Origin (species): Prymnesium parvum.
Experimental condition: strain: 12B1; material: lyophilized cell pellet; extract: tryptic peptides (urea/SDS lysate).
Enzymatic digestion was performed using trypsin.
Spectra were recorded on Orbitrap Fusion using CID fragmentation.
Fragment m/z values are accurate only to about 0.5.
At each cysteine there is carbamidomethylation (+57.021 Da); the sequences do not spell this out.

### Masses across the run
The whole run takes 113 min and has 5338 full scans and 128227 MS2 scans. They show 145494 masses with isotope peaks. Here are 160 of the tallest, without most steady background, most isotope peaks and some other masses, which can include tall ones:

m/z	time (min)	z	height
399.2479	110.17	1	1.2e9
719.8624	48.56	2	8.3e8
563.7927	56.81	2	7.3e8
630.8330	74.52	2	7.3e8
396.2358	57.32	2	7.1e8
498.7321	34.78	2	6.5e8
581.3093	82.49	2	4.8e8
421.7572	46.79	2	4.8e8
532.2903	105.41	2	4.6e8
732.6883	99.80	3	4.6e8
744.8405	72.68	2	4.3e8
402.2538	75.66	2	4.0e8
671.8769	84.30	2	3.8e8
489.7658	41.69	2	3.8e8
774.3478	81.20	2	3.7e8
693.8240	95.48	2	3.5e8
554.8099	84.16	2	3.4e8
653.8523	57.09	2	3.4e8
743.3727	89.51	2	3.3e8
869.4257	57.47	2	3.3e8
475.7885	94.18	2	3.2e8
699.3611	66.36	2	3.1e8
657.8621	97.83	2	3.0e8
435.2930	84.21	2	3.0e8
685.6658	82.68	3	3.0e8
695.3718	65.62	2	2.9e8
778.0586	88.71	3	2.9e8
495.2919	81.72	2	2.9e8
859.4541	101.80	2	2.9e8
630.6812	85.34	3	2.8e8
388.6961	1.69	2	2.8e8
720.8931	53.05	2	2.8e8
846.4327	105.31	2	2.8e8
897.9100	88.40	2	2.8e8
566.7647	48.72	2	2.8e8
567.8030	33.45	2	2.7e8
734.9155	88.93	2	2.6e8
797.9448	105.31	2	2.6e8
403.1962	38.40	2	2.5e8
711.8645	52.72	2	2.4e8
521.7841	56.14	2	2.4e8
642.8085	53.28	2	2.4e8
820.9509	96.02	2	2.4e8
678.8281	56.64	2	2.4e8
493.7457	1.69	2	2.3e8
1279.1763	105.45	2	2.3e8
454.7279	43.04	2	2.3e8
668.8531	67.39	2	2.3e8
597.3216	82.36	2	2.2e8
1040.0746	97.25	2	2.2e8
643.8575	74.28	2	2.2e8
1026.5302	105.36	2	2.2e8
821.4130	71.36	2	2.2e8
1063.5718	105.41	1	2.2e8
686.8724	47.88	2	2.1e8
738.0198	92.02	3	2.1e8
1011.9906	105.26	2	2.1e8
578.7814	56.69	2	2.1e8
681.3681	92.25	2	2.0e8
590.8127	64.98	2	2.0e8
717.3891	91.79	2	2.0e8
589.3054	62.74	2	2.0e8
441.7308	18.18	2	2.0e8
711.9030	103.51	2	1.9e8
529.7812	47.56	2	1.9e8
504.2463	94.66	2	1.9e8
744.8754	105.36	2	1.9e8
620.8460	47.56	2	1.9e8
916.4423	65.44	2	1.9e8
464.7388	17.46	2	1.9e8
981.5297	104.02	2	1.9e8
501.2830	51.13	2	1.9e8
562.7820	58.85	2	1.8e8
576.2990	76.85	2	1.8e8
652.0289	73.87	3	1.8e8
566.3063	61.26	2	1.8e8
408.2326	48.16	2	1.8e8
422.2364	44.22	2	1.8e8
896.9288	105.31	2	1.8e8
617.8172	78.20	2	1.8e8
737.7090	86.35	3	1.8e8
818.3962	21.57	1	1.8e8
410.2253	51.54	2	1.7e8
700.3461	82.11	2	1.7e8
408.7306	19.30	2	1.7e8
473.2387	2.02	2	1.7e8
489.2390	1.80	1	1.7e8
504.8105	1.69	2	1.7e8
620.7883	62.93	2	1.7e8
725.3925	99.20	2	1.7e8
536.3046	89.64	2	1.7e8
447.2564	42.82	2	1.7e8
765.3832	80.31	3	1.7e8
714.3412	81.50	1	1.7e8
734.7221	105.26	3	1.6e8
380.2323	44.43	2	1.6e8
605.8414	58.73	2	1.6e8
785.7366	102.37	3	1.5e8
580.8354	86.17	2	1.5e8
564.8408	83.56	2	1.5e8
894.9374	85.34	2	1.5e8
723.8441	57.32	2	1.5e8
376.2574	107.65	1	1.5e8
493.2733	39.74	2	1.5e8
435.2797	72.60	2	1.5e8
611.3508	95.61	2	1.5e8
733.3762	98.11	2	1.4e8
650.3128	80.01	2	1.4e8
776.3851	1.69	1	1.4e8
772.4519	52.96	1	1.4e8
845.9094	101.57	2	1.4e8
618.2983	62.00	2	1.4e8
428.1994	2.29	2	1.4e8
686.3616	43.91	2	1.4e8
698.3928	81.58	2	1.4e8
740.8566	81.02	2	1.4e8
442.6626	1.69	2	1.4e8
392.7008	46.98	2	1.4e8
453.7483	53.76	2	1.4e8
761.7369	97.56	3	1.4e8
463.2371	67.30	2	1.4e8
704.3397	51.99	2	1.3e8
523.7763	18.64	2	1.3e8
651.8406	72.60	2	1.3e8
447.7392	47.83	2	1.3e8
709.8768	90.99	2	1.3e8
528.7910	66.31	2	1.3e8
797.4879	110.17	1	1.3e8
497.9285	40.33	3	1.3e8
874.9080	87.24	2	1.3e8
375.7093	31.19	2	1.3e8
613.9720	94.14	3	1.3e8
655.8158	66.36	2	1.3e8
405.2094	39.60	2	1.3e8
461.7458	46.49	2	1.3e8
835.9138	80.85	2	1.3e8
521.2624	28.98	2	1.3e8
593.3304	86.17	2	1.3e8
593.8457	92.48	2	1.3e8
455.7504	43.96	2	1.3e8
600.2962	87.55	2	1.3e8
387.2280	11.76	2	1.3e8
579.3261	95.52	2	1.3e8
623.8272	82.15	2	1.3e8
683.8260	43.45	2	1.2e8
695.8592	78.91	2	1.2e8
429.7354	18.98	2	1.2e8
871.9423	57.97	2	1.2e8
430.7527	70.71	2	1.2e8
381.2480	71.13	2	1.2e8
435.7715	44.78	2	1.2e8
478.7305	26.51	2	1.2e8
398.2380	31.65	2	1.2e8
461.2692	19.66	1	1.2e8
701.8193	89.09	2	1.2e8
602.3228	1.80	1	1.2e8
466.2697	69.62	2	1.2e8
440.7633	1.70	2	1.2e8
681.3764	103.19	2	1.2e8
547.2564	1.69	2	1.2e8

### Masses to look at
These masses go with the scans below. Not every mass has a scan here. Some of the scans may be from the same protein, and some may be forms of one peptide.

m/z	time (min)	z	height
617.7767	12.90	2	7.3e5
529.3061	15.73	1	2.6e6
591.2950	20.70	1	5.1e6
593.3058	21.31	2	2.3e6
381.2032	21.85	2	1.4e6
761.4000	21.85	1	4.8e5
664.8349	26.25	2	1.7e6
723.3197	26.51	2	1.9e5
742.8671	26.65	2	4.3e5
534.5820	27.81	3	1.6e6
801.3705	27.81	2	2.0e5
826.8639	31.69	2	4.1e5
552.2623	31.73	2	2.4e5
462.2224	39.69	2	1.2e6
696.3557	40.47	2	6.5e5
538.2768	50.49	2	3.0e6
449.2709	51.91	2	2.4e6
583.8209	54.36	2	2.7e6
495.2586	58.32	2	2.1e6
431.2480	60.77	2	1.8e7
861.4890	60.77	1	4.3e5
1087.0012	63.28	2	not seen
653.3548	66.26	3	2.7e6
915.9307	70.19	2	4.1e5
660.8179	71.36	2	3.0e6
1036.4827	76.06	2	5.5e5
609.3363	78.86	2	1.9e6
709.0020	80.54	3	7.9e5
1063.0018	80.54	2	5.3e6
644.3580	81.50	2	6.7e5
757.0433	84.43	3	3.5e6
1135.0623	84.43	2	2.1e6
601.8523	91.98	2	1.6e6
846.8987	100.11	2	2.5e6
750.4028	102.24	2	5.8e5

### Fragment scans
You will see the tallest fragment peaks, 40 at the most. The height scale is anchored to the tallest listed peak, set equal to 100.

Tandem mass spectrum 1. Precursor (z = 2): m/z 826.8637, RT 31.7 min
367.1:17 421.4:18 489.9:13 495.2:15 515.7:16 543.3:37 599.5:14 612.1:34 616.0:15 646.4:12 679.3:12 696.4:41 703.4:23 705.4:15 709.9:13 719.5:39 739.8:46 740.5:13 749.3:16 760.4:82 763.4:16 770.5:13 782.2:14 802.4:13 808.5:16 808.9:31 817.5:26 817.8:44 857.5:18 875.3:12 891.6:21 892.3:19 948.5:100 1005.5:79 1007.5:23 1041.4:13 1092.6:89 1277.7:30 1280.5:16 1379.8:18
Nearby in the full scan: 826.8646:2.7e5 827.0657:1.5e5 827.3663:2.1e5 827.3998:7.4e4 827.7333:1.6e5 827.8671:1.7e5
Candidate sequences:
1) SSSGGGGASGGMGGGSEVVR | 0.99
Fragment matches: 646.4 (y6) | 703.4 (y7) | 760.4 (y8) | 891.6 (y9) | 948.5 (y10) | 1005.5 (y11) | 1092.6 (y12) | 1277.7 (y15) | 696.4 (y17(2+)) | 739.8 (y18(2+)) | 705.4 (b10) | 1007.5 (b14) | 1280.5 (b17) | 543.3 (b8-H2O) | 875.3 (b12-H2O) | 817.8 (precursor-H2O(2+))

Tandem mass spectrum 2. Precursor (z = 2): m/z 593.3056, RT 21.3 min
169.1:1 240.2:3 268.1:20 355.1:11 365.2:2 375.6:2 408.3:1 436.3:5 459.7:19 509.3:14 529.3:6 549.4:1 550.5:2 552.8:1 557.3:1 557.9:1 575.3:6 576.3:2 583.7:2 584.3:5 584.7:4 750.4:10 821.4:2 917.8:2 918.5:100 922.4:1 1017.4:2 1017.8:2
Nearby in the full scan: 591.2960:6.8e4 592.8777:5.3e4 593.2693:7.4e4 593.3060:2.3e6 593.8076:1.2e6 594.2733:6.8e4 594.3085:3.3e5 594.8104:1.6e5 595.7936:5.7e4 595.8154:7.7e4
Candidate sequences:
1) APVPAPSASSSSK | 0.99
Fragment matches: 750.4 (y8) | 375.6 (y8(2+)) | 918.5 (y10) | 459.7 (y10(2+)) | 1017.4 (y11) | 509.3 (y11(2+)) | 268.1 (b3) | 365.2 (b4) | 436.3 (b5) | 240.2 (a3) | 584.3 (precursor-H2O(2+))

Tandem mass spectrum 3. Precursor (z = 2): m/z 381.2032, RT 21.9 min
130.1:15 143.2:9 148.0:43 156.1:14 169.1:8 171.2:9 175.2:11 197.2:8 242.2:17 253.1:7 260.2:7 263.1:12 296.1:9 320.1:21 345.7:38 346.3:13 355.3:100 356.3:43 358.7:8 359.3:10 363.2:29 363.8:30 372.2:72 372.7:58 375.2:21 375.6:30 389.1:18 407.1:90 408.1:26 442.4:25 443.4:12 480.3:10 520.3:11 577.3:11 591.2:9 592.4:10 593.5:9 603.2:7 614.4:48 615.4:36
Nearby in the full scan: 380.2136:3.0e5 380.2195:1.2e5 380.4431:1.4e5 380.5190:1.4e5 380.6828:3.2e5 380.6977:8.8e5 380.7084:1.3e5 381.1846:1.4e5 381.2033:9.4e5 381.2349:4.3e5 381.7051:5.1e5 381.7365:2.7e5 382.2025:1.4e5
Candidate sequences:
1) KLLSGDE | 0.99
Fragment matches: 148.0 (y1) | 263.1 (y2) | 320.1 (y3) | 407.1 (y4) | 520.3 (y5) | 242.2 (b2) | 355.3 (b3) | 442.4 (b4) | 614.4 (b6) | 389.1 (y4-H2O) | 372.2 (precursor-H2O(2+)) | 408.1 (y4 M+1)

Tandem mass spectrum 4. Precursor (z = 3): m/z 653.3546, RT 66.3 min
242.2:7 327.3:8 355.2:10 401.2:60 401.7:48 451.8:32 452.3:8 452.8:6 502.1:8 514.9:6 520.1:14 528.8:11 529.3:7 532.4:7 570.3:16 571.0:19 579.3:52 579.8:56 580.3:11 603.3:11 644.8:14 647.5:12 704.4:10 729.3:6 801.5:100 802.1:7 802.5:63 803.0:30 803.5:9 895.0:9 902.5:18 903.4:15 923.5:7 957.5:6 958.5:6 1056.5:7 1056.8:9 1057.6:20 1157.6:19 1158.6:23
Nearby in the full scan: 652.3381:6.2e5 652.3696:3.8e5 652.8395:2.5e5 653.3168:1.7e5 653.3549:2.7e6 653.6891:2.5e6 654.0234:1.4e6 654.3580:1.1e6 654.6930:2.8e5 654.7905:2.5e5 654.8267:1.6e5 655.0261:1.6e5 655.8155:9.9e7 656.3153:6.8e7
Candidate sequences:
1) IGAIFKEPTVTPTAEQQK | 0.99
Fragment matches: 532.4 (y4) | 603.3 (y5) | 704.4 (y6) | 801.5 (y7) | 401.2 (y7(2+)) | 902.5 (y8) | 451.8 (y8(2+)) | 729.3 (y13(2+)) | 923.5 (y17(2+)) | 242.2 (b3) | 355.2 (b4) | 957.5 (b9) | 1056.5 (b10) | 528.8 (b10(2+)) | 1157.6 (b11) | 579.3 (b11(2+)) | 520.1 (b10-H2O(2+)) | 570.3 (b11-H2O(2+)) | 327.3 (a4) | 647.5 (precursor-H2O(3+))

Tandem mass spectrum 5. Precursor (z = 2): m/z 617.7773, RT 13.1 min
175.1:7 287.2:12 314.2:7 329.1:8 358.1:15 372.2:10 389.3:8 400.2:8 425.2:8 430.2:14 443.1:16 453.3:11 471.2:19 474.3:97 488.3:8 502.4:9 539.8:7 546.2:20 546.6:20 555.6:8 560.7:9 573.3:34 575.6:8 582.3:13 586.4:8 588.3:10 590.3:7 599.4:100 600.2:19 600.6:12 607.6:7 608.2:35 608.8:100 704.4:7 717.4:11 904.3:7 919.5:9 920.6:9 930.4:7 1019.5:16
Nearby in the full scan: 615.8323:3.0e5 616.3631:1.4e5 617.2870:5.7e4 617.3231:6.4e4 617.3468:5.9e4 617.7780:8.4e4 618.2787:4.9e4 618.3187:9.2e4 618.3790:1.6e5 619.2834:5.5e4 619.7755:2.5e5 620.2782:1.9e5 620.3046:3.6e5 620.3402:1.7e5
Candidate sequences:
1) NTDAEQDGVGTK | 0.90
Fragment matches: 704.4 (y7) | 904.3 (y9) | 1019.5 (y10) | 560.7 (y11(2+)) | 930.4 (b9) | 287.2 (y3-H2O) | 443.1 (y5-H2O) | 314.2 (b3-NH3) | 608.8 (precursor-H2O(2+))

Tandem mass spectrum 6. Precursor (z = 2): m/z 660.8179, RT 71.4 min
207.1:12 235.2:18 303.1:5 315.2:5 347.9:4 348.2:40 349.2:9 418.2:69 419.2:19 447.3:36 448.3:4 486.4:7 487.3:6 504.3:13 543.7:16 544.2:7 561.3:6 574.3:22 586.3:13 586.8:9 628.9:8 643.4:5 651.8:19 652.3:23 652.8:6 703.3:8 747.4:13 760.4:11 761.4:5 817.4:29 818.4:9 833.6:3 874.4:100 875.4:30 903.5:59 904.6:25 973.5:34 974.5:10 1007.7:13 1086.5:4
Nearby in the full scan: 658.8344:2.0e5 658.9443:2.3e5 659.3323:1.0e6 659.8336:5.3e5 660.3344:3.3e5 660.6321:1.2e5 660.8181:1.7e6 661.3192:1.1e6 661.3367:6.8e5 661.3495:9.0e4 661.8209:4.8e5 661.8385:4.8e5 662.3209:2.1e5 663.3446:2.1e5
Candidate sequences:
1) SFLVGGGERPGNM | 0.99
Fragment matches: 418.2 (y4) | 574.3 (y5) | 703.3 (y6) | 760.4 (y7) | 817.4 (y8) | 874.4 (y9) | 973.5 (y10) | 1086.5 (y11) | 543.7 (y11(2+)) | 235.2 (b2) | 348.2 (b3) | 447.3 (b4) | 504.3 (b5) | 561.3 (b6) | 747.4 (b8) | 903.5 (b9) | 586.3 (b12(2+)) | 303.1 (y3-H2O) | 486.4 (b5-H2O) | 207.1 (a2) | 651.8 (precursor-H2O(2+)) | 419.2 (y4 M+1) | 448.3 (b4 M+1) | 761.4 (y7 M+1) | 818.4 (y8 M+1) | 875.4 (y9 M+1) | 904.6 (b9 M+1) | 974.5 (y10 M+1)

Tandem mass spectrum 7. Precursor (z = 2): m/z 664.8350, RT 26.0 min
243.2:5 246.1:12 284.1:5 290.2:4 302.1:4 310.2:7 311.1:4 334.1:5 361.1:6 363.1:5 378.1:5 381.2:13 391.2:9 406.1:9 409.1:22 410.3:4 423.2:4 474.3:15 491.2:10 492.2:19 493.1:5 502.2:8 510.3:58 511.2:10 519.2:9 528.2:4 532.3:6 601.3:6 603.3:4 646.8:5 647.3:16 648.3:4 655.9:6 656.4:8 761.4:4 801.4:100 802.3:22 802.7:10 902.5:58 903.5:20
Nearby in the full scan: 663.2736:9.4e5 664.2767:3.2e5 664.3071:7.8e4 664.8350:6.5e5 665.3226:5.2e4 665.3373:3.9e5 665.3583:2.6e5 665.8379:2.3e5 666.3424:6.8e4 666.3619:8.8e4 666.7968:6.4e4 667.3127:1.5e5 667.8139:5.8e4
Relative to scan 4, the neutral mass is about 629.39 Da lighter. The peaks in common include scan 4's y4, y5, y7 and y8. Shifted by that mass: scan 4's b11 to 528.2 (b5 here).
Candidate sequences:
1) EPTVTPTAEQQK | 0.90
Fragment matches: 532.3 (y4) | 603.3 (y5) | 801.4 (y7) | 902.5 (y8) | 528.2 (b5) | 492.2 (y9-H2O(2+)) | 310.2 (b3-H2O) | 409.1 (b4-H2O) | 510.3 (b5-H2O) | 655.9 (precursor-H2O(2+)) | 410.3 (b4-H2O M+1) | 511.2 (b5-H2O M+1) | 802.3 (y7 M+1) | 903.5 (y8 M+1)

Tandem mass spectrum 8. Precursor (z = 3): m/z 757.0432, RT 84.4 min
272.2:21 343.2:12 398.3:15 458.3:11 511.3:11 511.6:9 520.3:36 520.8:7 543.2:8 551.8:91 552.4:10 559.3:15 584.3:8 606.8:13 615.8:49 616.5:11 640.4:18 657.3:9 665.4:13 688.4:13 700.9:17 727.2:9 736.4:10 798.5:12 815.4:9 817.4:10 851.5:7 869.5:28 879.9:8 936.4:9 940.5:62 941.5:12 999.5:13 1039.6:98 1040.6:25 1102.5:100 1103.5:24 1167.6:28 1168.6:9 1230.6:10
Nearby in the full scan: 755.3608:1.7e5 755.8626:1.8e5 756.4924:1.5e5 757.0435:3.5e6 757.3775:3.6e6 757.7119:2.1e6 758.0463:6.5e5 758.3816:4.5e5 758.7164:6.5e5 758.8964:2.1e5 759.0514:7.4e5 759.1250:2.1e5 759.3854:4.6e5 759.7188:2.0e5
Candidate sequences:
1) AALAALESAAAVQPSTEETDAPR | 0.99
Fragment matches: 272.2 (y2) | 343.2 (y3) | 458.3 (y4) | 559.3 (y5) | 688.4 (y6) | 817.4 (y7) | 1102.5 (y10) | 551.8 (y10(2+)) | 1230.6 (y11) | 615.8 (y11(2+)) | 665.4 (y12(2+)) | 700.9 (y13(2+)) | 736.4 (y14(2+)) | 815.4 (y16(2+)) | 879.9 (y17(2+)) | 936.4 (y18(2+)) | 398.3 (b5) | 511.3 (b6) | 640.4 (b7) | 798.5 (b9) | 869.5 (b10) | 940.5 (b11) | 1039.6 (b12) | 520.3 (b12(2+)) | 1167.6 (b13) | 584.3 (b13(2+)) | 999.5 (b21(2+)) | 606.8 (y11-H2O(2+)) | 851.5 (b10-H2O) | 941.5 (b11 M+1) | 1040.6 (b12 M+1) | 1103.5 (y10 M+1) | 1168.6 (b13 M+1)

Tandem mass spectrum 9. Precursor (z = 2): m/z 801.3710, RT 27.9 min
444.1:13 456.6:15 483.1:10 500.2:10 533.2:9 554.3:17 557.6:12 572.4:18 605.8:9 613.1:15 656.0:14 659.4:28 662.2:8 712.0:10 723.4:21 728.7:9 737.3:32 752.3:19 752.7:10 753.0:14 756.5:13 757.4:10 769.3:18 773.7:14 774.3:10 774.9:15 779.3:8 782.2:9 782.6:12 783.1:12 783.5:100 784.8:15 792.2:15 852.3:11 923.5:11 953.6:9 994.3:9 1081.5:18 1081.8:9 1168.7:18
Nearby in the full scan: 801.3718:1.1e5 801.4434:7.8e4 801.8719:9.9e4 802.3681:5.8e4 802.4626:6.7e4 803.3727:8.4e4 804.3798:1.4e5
Candidate sequences:
1) ASSTSSSAAEAAYDKR | 0.90
Fragment matches: 723.4 (y6) | 852.3 (y7) | 923.5 (y8) | 994.3 (y9) | 1081.5 (y10) | 1168.7 (y11) | 792.2 (precursor-H2O(2+))

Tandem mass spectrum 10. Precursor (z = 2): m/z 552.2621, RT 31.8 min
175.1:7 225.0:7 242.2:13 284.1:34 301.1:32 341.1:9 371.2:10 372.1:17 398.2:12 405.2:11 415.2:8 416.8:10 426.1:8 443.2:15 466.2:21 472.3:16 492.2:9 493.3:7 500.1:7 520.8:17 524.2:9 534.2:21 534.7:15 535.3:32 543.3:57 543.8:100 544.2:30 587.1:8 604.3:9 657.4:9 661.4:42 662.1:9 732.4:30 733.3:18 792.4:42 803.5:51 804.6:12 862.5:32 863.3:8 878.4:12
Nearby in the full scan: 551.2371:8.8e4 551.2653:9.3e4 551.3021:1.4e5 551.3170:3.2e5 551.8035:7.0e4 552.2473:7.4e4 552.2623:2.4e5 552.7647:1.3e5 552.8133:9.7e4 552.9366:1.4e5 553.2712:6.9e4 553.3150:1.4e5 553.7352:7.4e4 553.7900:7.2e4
Candidate sequences:
1) WNAAGDTAAAR | 0.99
Fragment matches: 175.1 (y1) | 604.3 (y6) | 661.4 (y7) | 732.4 (y8) | 803.5 (y9) | 301.1 (b2) | 372.1 (b3) | 443.2 (b4) | 500.1 (b5) | 371.2 (y4-NH3) | 284.1 (b2-NH3) | 426.1 (b4-NH3) | 415.2 (a4) | 472.3 (y5-NH3 or a5) | 543.3 (precursor-H2O(2+)) | 733.3 (y8 M+1) | 804.6 (y9 M+1)

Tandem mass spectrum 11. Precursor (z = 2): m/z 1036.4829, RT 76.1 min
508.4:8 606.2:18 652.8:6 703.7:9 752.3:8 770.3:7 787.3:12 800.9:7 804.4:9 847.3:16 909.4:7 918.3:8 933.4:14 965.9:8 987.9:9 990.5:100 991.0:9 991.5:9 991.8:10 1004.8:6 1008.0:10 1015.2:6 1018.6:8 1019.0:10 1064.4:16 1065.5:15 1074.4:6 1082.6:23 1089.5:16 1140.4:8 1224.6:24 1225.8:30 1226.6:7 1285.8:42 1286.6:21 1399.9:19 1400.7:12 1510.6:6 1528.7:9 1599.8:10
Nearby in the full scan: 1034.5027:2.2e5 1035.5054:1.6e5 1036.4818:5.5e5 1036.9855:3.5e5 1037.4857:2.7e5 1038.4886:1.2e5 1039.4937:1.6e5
Candidate sequences:
1) SDGAAAAENPVVGPMVSTADGR | 0.90
Fragment matches: 606.2 (y6) | 933.4 (y9) | 990.5 (y10) | 1089.5 (y11) | 1285.8 (y13) | 1399.9 (y14) | 1528.7 (y15) | 1599.8 (y16) | 800.9 (y16(2+)) | 787.3 (b9) | 1082.6 (b12) | 1510.6 (y15-H2O) | 770.3 (b9-NH3) | 1286.6 (y13 M+1) | 1400.7 (y14 M+1)

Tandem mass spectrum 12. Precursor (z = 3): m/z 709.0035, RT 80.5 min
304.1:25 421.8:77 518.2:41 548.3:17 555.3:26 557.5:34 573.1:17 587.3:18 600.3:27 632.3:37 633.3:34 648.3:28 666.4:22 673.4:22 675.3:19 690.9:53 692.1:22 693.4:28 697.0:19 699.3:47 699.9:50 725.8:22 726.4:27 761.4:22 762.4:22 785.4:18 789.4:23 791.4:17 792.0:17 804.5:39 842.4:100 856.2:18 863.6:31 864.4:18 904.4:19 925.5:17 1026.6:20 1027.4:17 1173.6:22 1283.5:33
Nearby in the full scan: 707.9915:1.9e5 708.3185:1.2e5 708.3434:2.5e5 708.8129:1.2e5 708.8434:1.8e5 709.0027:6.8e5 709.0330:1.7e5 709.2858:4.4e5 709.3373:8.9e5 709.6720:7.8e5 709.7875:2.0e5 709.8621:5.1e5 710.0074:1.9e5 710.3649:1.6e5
Candidate sequences:
1) VVTTFYPSDGSEPQVVDER | 0.60
2) another sequence or form | 0.40
Fragment matches: 304.1 (y2) | 518.2 (y4) | 842.4 (y7) | 421.8 (y7(2+)) | 789.4 (y14(2+)) | 548.3 (b5) | 1283.5 (b12) | 690.9 (b13(2+)) | 804.5 (b15(2+)) | 600.3 (y5-NH3) | 904.4 (y16-H2O(2+)) | 693.4 (b6-H2O)

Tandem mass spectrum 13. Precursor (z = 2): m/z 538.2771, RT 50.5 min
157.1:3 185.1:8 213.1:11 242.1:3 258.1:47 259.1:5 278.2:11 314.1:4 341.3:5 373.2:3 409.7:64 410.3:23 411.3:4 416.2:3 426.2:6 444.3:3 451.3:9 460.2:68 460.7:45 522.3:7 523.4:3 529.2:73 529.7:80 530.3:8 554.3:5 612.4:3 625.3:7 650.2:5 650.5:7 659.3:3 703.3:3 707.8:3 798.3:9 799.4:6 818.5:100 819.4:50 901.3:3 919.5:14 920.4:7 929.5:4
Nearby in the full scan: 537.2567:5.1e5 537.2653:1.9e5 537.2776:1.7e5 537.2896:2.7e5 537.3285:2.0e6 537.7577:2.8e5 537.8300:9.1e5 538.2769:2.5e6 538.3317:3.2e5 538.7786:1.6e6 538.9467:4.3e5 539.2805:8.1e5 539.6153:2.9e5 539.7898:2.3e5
Candidate sequences:
1) GVTPAQAFER | 0.99
Fragment matches: 451.3 (y3) | 522.3 (y4) | 818.5 (y7) | 409.7 (y7(2+)) | 919.5 (y8) | 460.2 (y8(2+)) | 258.1 (b3) | 426.2 (b5) | 554.3 (b6) | 625.3 (b7) | 703.3 (y6-H2O) | 529.7 (precursor-H2O(2+)) | 819.4 (y7 M+1) | 920.4 (y8 M+1)

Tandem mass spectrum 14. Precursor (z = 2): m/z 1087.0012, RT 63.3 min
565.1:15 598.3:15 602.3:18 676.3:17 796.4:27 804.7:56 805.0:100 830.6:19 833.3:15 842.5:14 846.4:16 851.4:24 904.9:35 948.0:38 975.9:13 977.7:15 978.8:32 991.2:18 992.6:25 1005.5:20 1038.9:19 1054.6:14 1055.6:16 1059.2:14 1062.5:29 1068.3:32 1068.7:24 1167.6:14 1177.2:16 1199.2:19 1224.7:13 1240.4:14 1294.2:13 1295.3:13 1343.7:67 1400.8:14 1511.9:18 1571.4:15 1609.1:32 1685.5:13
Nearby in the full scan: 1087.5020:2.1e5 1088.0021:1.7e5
Candidate sequences:
1) DYGNDPPAPLAASSSAGPAAESK | 0.90
Fragment matches: 602.3 (y6) | 1062.5 (y12) | 1343.7 (y15) | 1511.9 (y17) | 1609.1 (y18) | 805.0 (y18(2+)) | 948.0 (y21(2+)) | 565.1 (b5) | 830.6 (b8)

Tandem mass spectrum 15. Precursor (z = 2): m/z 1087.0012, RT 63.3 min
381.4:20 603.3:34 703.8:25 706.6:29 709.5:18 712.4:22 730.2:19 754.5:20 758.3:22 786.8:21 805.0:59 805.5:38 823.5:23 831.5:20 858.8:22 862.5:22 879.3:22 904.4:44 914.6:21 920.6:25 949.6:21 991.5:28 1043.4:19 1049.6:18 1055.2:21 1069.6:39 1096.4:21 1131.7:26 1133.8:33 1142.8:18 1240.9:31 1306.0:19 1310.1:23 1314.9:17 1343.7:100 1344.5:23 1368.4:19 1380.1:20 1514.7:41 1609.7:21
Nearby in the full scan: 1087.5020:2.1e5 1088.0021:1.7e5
Candidate sequences:
1) DYGNDPPAPLAASSSAGPAAESK | 0.90
Fragment matches: 904.4 (y10) | 991.5 (y11) | 1133.8 (y13) | 1343.7 (y15) | 805.0 (y18(2+)) | 862.5 (y19(2+)) | 1514.7 (b16) | 712.4 (y8-H2O)

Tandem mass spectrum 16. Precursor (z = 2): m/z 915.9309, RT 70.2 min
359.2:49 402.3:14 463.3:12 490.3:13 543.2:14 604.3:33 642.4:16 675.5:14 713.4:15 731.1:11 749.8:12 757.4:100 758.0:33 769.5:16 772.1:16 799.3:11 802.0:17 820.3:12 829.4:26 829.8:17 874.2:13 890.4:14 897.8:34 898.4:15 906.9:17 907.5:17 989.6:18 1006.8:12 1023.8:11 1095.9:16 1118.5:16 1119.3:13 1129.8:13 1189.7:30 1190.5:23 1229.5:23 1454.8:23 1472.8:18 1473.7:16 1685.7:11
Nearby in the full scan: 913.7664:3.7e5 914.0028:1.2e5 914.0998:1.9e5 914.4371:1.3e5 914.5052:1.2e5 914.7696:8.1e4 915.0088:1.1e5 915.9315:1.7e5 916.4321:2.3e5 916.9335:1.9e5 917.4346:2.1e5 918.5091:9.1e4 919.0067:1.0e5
Candidate sequences:
1) SETPGAVAESNLAGGMPSR | 0.99
Fragment matches: 359.2 (y3) | 490.3 (y4) | 604.3 (y6) | 675.5 (y7) | 989.6 (y10) | 1118.5 (y11) | 1189.7 (y12) | 757.4 (y16(2+)) | 543.2 (b6) | 642.4 (b7) | 713.4 (b8) | 1472.8 (b16) | 906.9 (precursor-H2O(2+)) | 1473.7 (b16 M+1)

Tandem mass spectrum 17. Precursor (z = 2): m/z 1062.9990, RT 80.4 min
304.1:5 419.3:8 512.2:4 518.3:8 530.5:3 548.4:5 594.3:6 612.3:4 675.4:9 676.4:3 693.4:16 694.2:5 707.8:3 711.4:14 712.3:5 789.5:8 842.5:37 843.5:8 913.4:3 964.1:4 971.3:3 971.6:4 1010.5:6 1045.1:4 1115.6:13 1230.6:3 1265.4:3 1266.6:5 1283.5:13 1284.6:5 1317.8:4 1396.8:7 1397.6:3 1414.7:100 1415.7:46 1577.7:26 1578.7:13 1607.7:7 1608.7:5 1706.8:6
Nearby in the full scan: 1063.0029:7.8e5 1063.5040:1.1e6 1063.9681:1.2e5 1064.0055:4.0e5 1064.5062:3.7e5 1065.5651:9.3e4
Candidate sequences:
1) VVTTFYPSDGSEPQVVDER | 0.99
Fragment matches: 304.1 (y2) | 419.3 (y3) | 518.3 (y4) | 842.5 (y7) | 971.6 (y8) | 1115.6 (y10) | 1230.6 (y11) | 1414.7 (y13) | 707.8 (y13(2+)) | 1577.7 (y14) | 789.5 (y14(2+)) | 913.4 (y16(2+)) | 964.1 (y17(2+)) | 548.4 (b5) | 711.4 (b6) | 1010.5 (b9) | 1283.5 (b12) | 1607.7 (b15) | 530.5 (b5-H2O) | 693.4 (b6-H2O) | 1265.4 (b12-H2O) | 694.2 (b6-H2O M+1) | 712.3 (b6 M+1) | 843.5 (y7 M+1) | 1284.6 (b12 M+1) | 1415.7 (y13 M+1) | 1578.7 (y14 M+1) | 1608.7 (b15 M+1)

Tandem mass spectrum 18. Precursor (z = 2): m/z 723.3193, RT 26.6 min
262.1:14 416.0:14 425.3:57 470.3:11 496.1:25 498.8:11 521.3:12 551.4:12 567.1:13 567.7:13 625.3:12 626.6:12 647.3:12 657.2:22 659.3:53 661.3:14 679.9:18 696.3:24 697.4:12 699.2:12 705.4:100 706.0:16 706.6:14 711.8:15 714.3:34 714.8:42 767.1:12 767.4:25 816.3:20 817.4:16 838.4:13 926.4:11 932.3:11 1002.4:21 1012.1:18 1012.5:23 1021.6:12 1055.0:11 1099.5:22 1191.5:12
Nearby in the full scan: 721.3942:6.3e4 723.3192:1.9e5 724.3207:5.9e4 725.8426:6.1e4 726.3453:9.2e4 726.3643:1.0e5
Against scan 9, this peptide measures about 156.10 Da lighter. Shifted by that mass: scan 9's y6 to 567.1 (y5 here), y7 to 696.3 (y6 here), y8 to 767.4 (y7 here), y9 to 838.4 (y8 here), y11 to 1012.5 (y10 here).
Candidate sequences:
1) ASSTSSSAAEAAYDK | 0.99
Fragment matches: 262.1 (y2) | 425.3 (y3) | 496.1 (y4) | 567.1 (y5) | 696.3 (y6) | 767.4 (y7) | 838.4 (y8) | 1012.5 (y10) | 1099.5 (y11) | 521.3 (b6) | 1021.6 (b12) | 416.0 (b5-H2O) | 661.3 (b8-H2O) | 932.3 (b11-H2O) | 714.3 (precursor-H2O(2+)) | 697.4 (y6 M+1)

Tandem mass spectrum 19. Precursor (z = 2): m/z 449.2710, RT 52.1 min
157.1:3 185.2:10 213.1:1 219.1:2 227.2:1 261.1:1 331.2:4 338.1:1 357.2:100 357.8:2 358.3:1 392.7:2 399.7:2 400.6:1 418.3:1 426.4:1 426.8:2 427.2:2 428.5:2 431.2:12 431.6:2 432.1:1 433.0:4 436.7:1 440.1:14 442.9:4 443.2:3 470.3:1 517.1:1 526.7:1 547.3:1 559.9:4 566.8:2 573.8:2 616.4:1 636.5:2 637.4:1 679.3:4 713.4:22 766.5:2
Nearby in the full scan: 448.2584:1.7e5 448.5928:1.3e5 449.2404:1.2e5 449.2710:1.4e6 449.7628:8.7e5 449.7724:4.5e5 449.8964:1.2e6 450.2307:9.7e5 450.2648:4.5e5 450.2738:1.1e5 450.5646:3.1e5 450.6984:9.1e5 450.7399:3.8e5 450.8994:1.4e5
Candidate sequences:
1) LAPVWRR | 0.85
2) another sequence or form | 0.15
Fragment matches: 331.2 (y2) | 713.4 (y5) | 357.2 (y5(2+)) | 185.2 (b2) | 766.5 (y6-H2O) | 440.1 (precursor-H2O(2+))

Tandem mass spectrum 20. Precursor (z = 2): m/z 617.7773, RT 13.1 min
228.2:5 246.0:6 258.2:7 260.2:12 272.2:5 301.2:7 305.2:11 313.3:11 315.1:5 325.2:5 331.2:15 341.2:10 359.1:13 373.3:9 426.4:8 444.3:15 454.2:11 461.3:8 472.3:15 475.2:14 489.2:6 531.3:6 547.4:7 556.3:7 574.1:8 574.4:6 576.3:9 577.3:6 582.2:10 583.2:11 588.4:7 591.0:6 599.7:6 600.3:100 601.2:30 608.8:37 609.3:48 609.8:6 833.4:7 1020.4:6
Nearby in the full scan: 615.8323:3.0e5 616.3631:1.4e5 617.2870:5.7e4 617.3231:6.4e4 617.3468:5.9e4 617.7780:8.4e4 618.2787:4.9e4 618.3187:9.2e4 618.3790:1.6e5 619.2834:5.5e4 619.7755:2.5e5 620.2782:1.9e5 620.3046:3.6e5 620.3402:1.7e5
Candidate sequences:
1) NTDAEQDGVGTK | 0.99
Fragment matches: 305.2 (y3) | 461.3 (y5) | 576.3 (y6) | 833.4 (y8) | 331.2 (b3) | 531.3 (b5) | 313.3 (b3-H2O) | 608.8 (precursor-H2O(2+))

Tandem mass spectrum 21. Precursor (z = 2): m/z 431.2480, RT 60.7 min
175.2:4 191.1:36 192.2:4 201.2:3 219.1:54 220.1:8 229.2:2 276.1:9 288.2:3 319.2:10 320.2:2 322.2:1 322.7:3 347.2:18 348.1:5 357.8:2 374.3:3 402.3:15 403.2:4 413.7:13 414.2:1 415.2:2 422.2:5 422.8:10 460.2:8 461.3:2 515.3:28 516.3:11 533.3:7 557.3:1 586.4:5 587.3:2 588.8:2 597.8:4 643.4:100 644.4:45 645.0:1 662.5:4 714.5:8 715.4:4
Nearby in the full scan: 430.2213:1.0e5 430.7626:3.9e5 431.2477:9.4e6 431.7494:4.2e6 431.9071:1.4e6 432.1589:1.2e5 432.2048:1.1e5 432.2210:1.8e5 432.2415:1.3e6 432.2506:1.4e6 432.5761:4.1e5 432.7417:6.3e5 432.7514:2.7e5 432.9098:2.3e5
Candidate sequences:
1) FAGALNLR | 0.99
Fragment matches: 175.2 (y1) | 288.2 (y2) | 402.3 (y3) | 515.3 (y4) | 586.4 (y5) | 643.4 (y6) | 714.5 (y7) | 357.8 (y7(2+)) | 219.1 (b2) | 276.1 (b3) | 347.2 (b4) | 460.2 (b5) | 201.2 (b2-H2O) | 557.3 (b6-NH3) | 191.1 (a2) | 319.2 (a4) | 403.2 (y3 M+1) | 461.3 (b5 M+1) | 516.3 (y4 M+1) | 587.3 (y5 M+1) | 644.4 (y6 M+1) | 715.4 (y7 M+1)

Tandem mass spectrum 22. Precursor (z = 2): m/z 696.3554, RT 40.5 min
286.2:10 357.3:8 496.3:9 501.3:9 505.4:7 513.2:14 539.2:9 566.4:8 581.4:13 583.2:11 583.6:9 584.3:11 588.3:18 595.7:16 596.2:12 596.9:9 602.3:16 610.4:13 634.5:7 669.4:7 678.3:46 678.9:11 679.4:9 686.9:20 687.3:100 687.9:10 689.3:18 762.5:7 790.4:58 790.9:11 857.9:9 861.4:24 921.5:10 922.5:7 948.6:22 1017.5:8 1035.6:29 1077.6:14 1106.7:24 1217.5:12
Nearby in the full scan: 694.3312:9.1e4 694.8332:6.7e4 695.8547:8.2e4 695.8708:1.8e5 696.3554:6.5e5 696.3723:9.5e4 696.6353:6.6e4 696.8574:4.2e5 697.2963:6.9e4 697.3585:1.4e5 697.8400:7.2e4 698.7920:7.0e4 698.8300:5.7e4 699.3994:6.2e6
Candidate sequences:
1) TAIASSATTNEGLR | 0.99
Fragment matches: 588.3 (y5) | 689.3 (y6) | 790.4 (y7) | 861.4 (y8) | 948.6 (y9) | 1035.6 (y10) | 1106.7 (y11) | 610.4 (y12(2+)) | 286.2 (b3) | 357.3 (b4) | 602.3 (b7) | 1217.5 (b13) | 1017.5 (y10-H2O) | 513.2 (b6-H2O) | 584.3 (b7-H2O) | 687.3 (precursor-H2O(2+))

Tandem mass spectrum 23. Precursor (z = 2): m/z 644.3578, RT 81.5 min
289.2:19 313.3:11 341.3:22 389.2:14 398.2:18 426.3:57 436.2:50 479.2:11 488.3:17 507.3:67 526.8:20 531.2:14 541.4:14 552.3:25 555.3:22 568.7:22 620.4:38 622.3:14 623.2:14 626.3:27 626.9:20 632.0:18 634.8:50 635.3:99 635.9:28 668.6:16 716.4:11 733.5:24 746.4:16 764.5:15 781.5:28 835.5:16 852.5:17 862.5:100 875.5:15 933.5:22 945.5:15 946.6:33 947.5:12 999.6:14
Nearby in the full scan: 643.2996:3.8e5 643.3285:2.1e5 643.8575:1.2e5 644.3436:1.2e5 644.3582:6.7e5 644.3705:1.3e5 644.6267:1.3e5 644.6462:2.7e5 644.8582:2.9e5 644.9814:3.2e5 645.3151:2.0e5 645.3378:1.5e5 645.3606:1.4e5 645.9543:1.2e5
Candidate sequences:
1) ALNQQLLAFNR | 0.99
Fragment matches: 289.2 (y2) | 436.2 (y3) | 507.3 (y4) | 620.4 (y5) | 733.5 (y6) | 552.3 (y9(2+)) | 555.3 (b5) | 668.6 (b6) | 781.5 (b7) | 852.5 (b8) | 999.6 (b9) | 716.4 (y6-NH3) | 764.5 (b7-NH3) | 835.5 (b8-NH3) | 635.3 (precursor-H2O(2+))

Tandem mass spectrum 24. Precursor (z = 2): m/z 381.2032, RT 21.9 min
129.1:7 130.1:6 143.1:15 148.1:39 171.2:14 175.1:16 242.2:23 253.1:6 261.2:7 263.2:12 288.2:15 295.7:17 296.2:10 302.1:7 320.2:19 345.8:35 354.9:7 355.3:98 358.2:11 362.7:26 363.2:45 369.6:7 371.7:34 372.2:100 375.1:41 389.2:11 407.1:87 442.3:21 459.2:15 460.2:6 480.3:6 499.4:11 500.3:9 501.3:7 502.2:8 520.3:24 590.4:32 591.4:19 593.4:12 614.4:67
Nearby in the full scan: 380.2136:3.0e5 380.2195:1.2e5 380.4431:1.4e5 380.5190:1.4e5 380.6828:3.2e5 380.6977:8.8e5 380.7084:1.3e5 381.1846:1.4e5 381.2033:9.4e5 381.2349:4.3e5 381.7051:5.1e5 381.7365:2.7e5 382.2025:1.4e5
The same precursor as scan 3 and at about the same time. The peaks in common include scan 3's b3, b4, b6, y1, y2, y3, y4 and y5.
Candidate sequences:
1) KLLSGDE | 0.99
Fragment matches: 148.1 (y1) | 263.2 (y2) | 320.2 (y3) | 407.1 (y4) | 520.3 (y5) | 242.2 (b2) | 355.3 (b3) | 442.3 (b4) | 499.4 (b5) | 614.4 (b6) | 302.1 (y3-H2O) | 389.2 (y4-H2O) | 502.2 (y5-H2O) | 372.2 (precursor-H2O(2+))

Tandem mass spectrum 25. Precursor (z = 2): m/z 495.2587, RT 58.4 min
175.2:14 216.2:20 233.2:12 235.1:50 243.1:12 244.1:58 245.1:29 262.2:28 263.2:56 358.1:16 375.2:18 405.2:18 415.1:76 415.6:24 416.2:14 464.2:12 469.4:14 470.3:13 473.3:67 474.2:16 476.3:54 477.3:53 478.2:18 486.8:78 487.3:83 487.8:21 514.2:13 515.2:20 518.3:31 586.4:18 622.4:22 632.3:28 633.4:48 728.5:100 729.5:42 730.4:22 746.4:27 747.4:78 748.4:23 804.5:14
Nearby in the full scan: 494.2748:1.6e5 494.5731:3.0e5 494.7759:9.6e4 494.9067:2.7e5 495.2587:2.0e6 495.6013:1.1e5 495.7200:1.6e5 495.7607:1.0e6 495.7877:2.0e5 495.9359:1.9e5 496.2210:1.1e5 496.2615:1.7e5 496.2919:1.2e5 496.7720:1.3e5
Candidate sequences:
1) GWNGVTISR | 0.99
Fragment matches: 175.2 (y1) | 262.2 (y2) | 375.2 (y3) | 476.3 (y4) | 632.3 (y6) | 746.4 (y7) | 244.1 (b2) | 358.1 (b3) | 415.1 (b4) | 514.2 (b5) | 728.5 (b7) | 216.2 (a2) | 729.5 (b7 M+1)

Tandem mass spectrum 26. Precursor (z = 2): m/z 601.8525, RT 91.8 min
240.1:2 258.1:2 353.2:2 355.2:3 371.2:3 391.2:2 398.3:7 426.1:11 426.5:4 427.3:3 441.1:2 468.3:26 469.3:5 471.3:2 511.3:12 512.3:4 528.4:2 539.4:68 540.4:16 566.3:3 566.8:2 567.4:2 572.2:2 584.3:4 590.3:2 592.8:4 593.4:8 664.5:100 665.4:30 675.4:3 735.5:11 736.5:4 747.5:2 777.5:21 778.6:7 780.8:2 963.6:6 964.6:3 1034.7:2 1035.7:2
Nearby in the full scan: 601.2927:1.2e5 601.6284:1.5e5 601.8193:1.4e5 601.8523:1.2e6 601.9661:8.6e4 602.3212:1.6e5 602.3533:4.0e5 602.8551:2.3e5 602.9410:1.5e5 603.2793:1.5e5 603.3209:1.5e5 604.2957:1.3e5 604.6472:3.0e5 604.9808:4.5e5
Candidate sequences:
1) APAWLPVPPVR | 0.99
Fragment matches: 371.2 (y3) | 468.3 (y4) | 664.5 (y6) | 777.5 (y7) | 963.6 (y8) | 1034.7 (y9) | 566.3 (y10(2+)) | 240.1 (b3) | 426.1 (b4) | 539.4 (b5) | 735.5 (b7) | 398.3 (a4) | 511.3 (a5) | 469.3 (y4 M+1) | 540.4 (b5 M+1) | 665.4 (y6 M+1) | 736.5 (b7 M+1) | 778.6 (y7 M+1) | 964.6 (y8 M+1) | 1035.7 (y9 M+1)

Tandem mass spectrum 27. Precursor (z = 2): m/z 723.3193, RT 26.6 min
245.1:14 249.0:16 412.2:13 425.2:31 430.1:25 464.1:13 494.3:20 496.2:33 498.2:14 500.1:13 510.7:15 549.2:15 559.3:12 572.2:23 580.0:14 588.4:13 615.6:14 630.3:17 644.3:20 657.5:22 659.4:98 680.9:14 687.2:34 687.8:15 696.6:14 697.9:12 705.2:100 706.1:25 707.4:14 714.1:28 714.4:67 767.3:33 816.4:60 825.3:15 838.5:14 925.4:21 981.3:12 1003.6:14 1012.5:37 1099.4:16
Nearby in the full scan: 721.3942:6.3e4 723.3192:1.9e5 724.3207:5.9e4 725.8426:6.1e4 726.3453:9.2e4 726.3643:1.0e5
The same precursor as scan 18 and at about the same time. Shared peaks include that scan's y3, y4, y7, y8, y10 and y11.
Candidate sequences:
1) ASSTSSSAAEAAYDK | 0.99
Fragment matches: 425.2 (y3) | 496.2 (y4) | 767.3 (y7) | 838.5 (y8) | 925.4 (y9) | 1012.5 (y10) | 1099.4 (y11) | 644.3 (y13(2+)) | 687.8 (y14(2+)) | 245.1 (y2-NH3) | 549.2 (y5-H2O) | 714.4 (precursor-H2O(2+))

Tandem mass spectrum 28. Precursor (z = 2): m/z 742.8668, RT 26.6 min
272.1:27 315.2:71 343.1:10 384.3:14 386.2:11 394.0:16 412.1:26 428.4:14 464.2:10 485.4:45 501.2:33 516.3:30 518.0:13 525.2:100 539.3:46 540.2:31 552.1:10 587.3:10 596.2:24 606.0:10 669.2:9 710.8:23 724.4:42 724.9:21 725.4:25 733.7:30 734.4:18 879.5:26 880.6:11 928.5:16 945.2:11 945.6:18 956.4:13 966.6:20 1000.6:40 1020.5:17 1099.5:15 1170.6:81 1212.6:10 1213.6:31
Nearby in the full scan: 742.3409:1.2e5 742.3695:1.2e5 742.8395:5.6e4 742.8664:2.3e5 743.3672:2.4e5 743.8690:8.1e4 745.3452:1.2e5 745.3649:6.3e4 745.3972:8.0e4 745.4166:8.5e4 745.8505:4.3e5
Candidate sequences:
1) RDPASASAEDVAPAK | 0.90
Fragment matches: 315.2 (y3) | 386.2 (y4) | 485.4 (y5) | 1213.6 (y13) | 272.1 (b2) | 1000.6 (b10) | 1099.5 (b11) | 1170.6 (b12) | 733.7 (precursor-H2O(2+))

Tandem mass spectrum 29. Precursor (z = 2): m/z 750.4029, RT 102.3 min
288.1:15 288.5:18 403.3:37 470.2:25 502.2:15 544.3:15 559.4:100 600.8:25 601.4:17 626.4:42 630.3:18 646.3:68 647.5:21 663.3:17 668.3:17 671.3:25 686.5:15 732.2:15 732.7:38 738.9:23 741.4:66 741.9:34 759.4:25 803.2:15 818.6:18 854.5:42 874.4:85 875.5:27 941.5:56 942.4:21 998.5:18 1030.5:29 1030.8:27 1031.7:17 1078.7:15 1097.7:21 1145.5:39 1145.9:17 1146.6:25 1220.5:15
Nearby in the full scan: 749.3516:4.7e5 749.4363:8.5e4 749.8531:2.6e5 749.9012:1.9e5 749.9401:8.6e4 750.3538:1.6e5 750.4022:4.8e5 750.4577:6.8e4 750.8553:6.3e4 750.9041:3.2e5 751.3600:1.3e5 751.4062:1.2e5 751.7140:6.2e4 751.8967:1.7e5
Candidate sequences:
1) GAILDGVDLSGVDLR | 0.99
Fragment matches: 288.5 (y2) | 403.3 (y3) | 502.2 (y4) | 559.4 (y5) | 646.3 (y6) | 759.4 (y7) | 874.4 (y8) | 1030.5 (y10) | 1145.5 (y11) | 686.5 (y13(2+)) | 470.2 (b5) | 626.4 (b7) | 854.5 (b9) | 941.5 (b10) | 998.5 (b11) | 1097.7 (b12) | 741.9 (precursor-H2O(2+)) | 647.5 (y6 M+1) | 875.5 (y8 M+1) | 942.4 (b10 M+1)

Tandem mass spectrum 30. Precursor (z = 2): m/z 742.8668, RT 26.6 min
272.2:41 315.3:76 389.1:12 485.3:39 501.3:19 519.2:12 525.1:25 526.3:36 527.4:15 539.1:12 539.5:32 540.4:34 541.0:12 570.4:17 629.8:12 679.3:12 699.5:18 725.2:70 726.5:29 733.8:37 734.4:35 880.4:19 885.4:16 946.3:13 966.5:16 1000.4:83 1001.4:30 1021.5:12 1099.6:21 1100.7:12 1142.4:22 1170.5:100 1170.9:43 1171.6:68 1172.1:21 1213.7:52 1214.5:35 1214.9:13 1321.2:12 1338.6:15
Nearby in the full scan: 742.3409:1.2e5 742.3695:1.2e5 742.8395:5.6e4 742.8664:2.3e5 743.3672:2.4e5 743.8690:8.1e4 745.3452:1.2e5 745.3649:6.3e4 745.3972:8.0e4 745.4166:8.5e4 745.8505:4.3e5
Same precursor as scan 28 and at about the same time. The peaks in common include that scan's b2, b10, b11, b12, y3, y5 and y13.
Candidate sequences:
1) RDPASASAEDVAPAK | 0.99
Fragment matches: 315.3 (y3) | 485.3 (y5) | 1213.7 (y13) | 272.2 (b2) | 885.4 (b9) | 1000.4 (b10) | 1099.6 (b11) | 1170.5 (b12) | 1338.6 (b14) | 570.4 (a6) | 733.8 (precursor-H2O(2+)) | 1001.4 (b10 M+1) | 1100.7 (b11 M+1) | 1214.5 (y13 M+1)

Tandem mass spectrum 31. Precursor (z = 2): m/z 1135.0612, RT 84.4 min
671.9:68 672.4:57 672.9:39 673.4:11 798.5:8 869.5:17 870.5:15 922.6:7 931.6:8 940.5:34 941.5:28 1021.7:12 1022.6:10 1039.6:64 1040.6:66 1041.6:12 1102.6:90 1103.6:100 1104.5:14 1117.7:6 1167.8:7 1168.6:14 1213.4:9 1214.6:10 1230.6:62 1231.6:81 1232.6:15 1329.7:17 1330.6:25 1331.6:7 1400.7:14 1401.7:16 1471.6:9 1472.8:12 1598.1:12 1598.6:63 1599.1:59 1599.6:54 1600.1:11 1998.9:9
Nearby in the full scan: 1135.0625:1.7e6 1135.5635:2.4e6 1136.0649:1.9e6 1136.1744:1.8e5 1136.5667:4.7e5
The same neutral mass as scan 8, in a different charge state and at about the same time. Recurring here: scan 8's b9, b10, b11, b12, b13, y10 and y11.
Candidate sequences:
1) AALAALESAAAVQPSTEETDAPR | 0.60
2) another sequence or form | 0.40
Fragment matches: 1102.6 (y10) | 1230.6 (y11) | 1329.7 (y12) | 1400.7 (y13) | 1471.6 (y14) | 798.5 (b9) | 869.5 (b10) | 940.5 (b11) | 1039.6 (b12) | 1167.8 (b13) | 922.6 (b11-H2O) | 1021.7 (b12-H2O) | 1022.6 (b12-H2O M+1)

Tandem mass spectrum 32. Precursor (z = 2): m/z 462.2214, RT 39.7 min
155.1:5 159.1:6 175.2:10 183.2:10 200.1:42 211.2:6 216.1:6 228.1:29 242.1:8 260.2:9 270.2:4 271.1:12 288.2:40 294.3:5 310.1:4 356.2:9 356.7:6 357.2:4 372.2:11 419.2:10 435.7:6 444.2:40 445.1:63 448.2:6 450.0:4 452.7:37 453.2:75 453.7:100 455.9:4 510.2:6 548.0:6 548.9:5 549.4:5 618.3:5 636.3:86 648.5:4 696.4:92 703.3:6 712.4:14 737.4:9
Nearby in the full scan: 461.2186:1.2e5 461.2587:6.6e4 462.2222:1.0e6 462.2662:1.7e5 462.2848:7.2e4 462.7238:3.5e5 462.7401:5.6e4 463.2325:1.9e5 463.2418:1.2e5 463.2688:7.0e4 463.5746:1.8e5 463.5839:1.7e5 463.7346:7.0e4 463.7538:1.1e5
Candidate sequences:
1) WTSTCLR | 0.99
Fragment matches: 175.2 (y1) | 448.2 (y3) | 549.4 (y4) | 636.3 (y5) | 737.4 (y6) | 260.2 (a2) | 271.1 (y2-NH3 or b2-NH3) | 288.2 (b2 or y2) | 453.7 (precursor-H2O(2+))

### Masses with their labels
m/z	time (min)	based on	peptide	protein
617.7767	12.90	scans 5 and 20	NTDAEQDGVGTK	Tubulin--tyrosine ligase-like protein 5 (A0AB34J4C9)
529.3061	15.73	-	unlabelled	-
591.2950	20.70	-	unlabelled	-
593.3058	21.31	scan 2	APVPAPSASSSSK	Uncharacterized protein (A0AB34K0B6)
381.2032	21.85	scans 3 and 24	KLLSGDE	EF-hand domain-containing protein (A0AB34J9Q4)
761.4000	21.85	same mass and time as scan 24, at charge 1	KLLSGDE	EF-hand domain-containing protein (A0AB34J9Q4)
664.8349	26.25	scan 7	EPTVTPTAEQQK	EF-hand domain-containing protein (A0AB34J9Q4)
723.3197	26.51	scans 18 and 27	ASSTSSSAAEAAYDK	Altered inheritance of mitochondria protein 24, mitochondrial (A0AB34J4T9)
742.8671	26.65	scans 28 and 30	RDPASASAEDVAPAK	Uncharacterized protein (A0AB34K0B6)
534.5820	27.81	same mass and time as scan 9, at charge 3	ASSTSSSAAEAAYDKR	Altered inheritance of mitochondria protein 24, mitochondrial (A0AB34J4T9)
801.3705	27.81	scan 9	ASSTSSSAAEAAYDKR	Altered inheritance of mitochondria protein 24, mitochondrial (A0AB34J4T9)
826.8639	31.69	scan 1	SSSGGGGASGGMGGGSEVVR	Poly [ADP-ribose] polymerase (A0AB34INT3)
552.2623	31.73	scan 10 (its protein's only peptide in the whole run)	WNAAGDTAAAR	C2 NT-type domain-containing protein (A0AB34IRX6) (rests on one peptide)
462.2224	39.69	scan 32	WTSTCLR	Altered inheritance of mitochondria protein 24, mitochondrial (A0AB34J4T9)
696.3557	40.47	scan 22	TAIASSATTNEGLR	Tubulin--tyrosine ligase-like protein 5 (A0AB34J4C9)
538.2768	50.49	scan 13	GVTPAQAFER	Uncharacterized protein (A0AB34K0B6)
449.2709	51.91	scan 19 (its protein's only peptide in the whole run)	LAPVWRR	Uncharacterized protein (A0AB34JBM2) (rests on one peptide)
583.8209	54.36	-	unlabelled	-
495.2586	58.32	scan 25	GWNGVTISR	EF-hand domain-containing protein (A0AB34J9Q4)
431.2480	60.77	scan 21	FAGALNLR	Potassium channel tetramerisation-type BTB domain-containing protein (A0AB34IK35)
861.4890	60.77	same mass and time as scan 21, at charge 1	FAGALNLR	Potassium channel tetramerisation-type BTB domain-containing protein (A0AB34IK35)
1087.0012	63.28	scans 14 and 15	DYGNDPPAPLAASSSAGPAAESK	Poly [ADP-ribose] polymerase (A0AB34INT3)
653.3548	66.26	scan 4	IGAIFKEPTVTPTAEQQK	EF-hand domain-containing protein (A0AB34J9Q4)
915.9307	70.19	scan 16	SETPGAVAESNLAGGMPSR	Kinesin motor domain-containing protein (A0AB34J6L1)
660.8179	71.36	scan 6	SFLVGGGERPGNM	Altered inheritance of mitochondria protein 24, mitochondrial (A0AB34J4T9)
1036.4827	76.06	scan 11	SDGAAAAENPVVGPMVSTADGR	Altered inheritance of mitochondria protein 24, mitochondrial (A0AB34J4T9)
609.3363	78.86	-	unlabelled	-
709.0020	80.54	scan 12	VVTTFYPSDGSEPQVVDER (uncertain)	EF-hand domain-containing protein (A0AB34J9Q4), if the peptide is right
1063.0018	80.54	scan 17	VVTTFYPSDGSEPQVVDER	EF-hand domain-containing protein (A0AB34J9Q4)
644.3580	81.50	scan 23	ALNQQLLAFNR	Kinesin motor domain-containing protein (A0AB34J6L1)
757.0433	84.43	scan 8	AALAALESAAAVQPSTEETDAPR	Uncharacterized protein (A0AB34K0B6)
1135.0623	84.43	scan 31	AALAALESAAAVQPSTEETDAPR (uncertain)	Uncharacterized protein (A0AB34K0B6), if the peptide is right
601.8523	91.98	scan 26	APAWLPVPPVR	Uncharacterized protein (A0AB34K0B6)
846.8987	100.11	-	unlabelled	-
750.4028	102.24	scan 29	GAILDGVDLSGVDLR	a variant or close relative of Potassium channel tetramerisation-type BTB domain-containing protein (A0AB34IK35)

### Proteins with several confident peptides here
- Scans 1, 14 and 15: 2 peptides of Poly [ADP-ribose] polymerase (AB1Y20_013273, A0AB34INT3). These scans cover residues 322-344 and 419-438 of its 720 residues.
- Scans 2, 8, 13, 26, 28 and 30: 5 peptides of Uncharacterized protein (AB1Y20_015074, A0AB34K0B6). These scans cover residues 156-193, 198-208, 223-235 and 283-292 of its 385 residues. Scan 31 may belong here too.
- Scans 3, 4, 7, 17, 24 and 25: 5 peptides of EF-hand domain-containing protein (AB1Y20_002671, A0AB34J9Q4). These scans cover residues 68-85, 103-111, 150-168 and 461-467 of its 467 residues. Scan 12 may belong here too.
- Scans 5, 20 and 22: 2 peptides of Tubulin--tyrosine ligase-like protein 5 (AB1Y20_005480, A0AB34J4C9). These scans cover residues 273-284 and 317-330 of its 504 residues.
- Scans 6, 9, 11, 18, 27 and 32: 5 peptides of Altered inheritance of mitochondria protein 24, mitochondrial (AB1Y20_005680, A0AB34J4T9). These scans cover residues 17-32, 127-148, 314-320 and 371-383 of its 383 residues.
- Scans 16 and 23: 2 peptides of Kinesin motor domain-containing protein (AB1Y20_003997, A0AB34J6L1). These scans cover residues 286-296 and 537-555 of its 1131 residues.
- Scans 21 and 29: 2 peptides of Potassium channel tetramerisation-type BTB domain-containing protein (AB1Y20_011853, A0AB34IK35) or of its close relatives.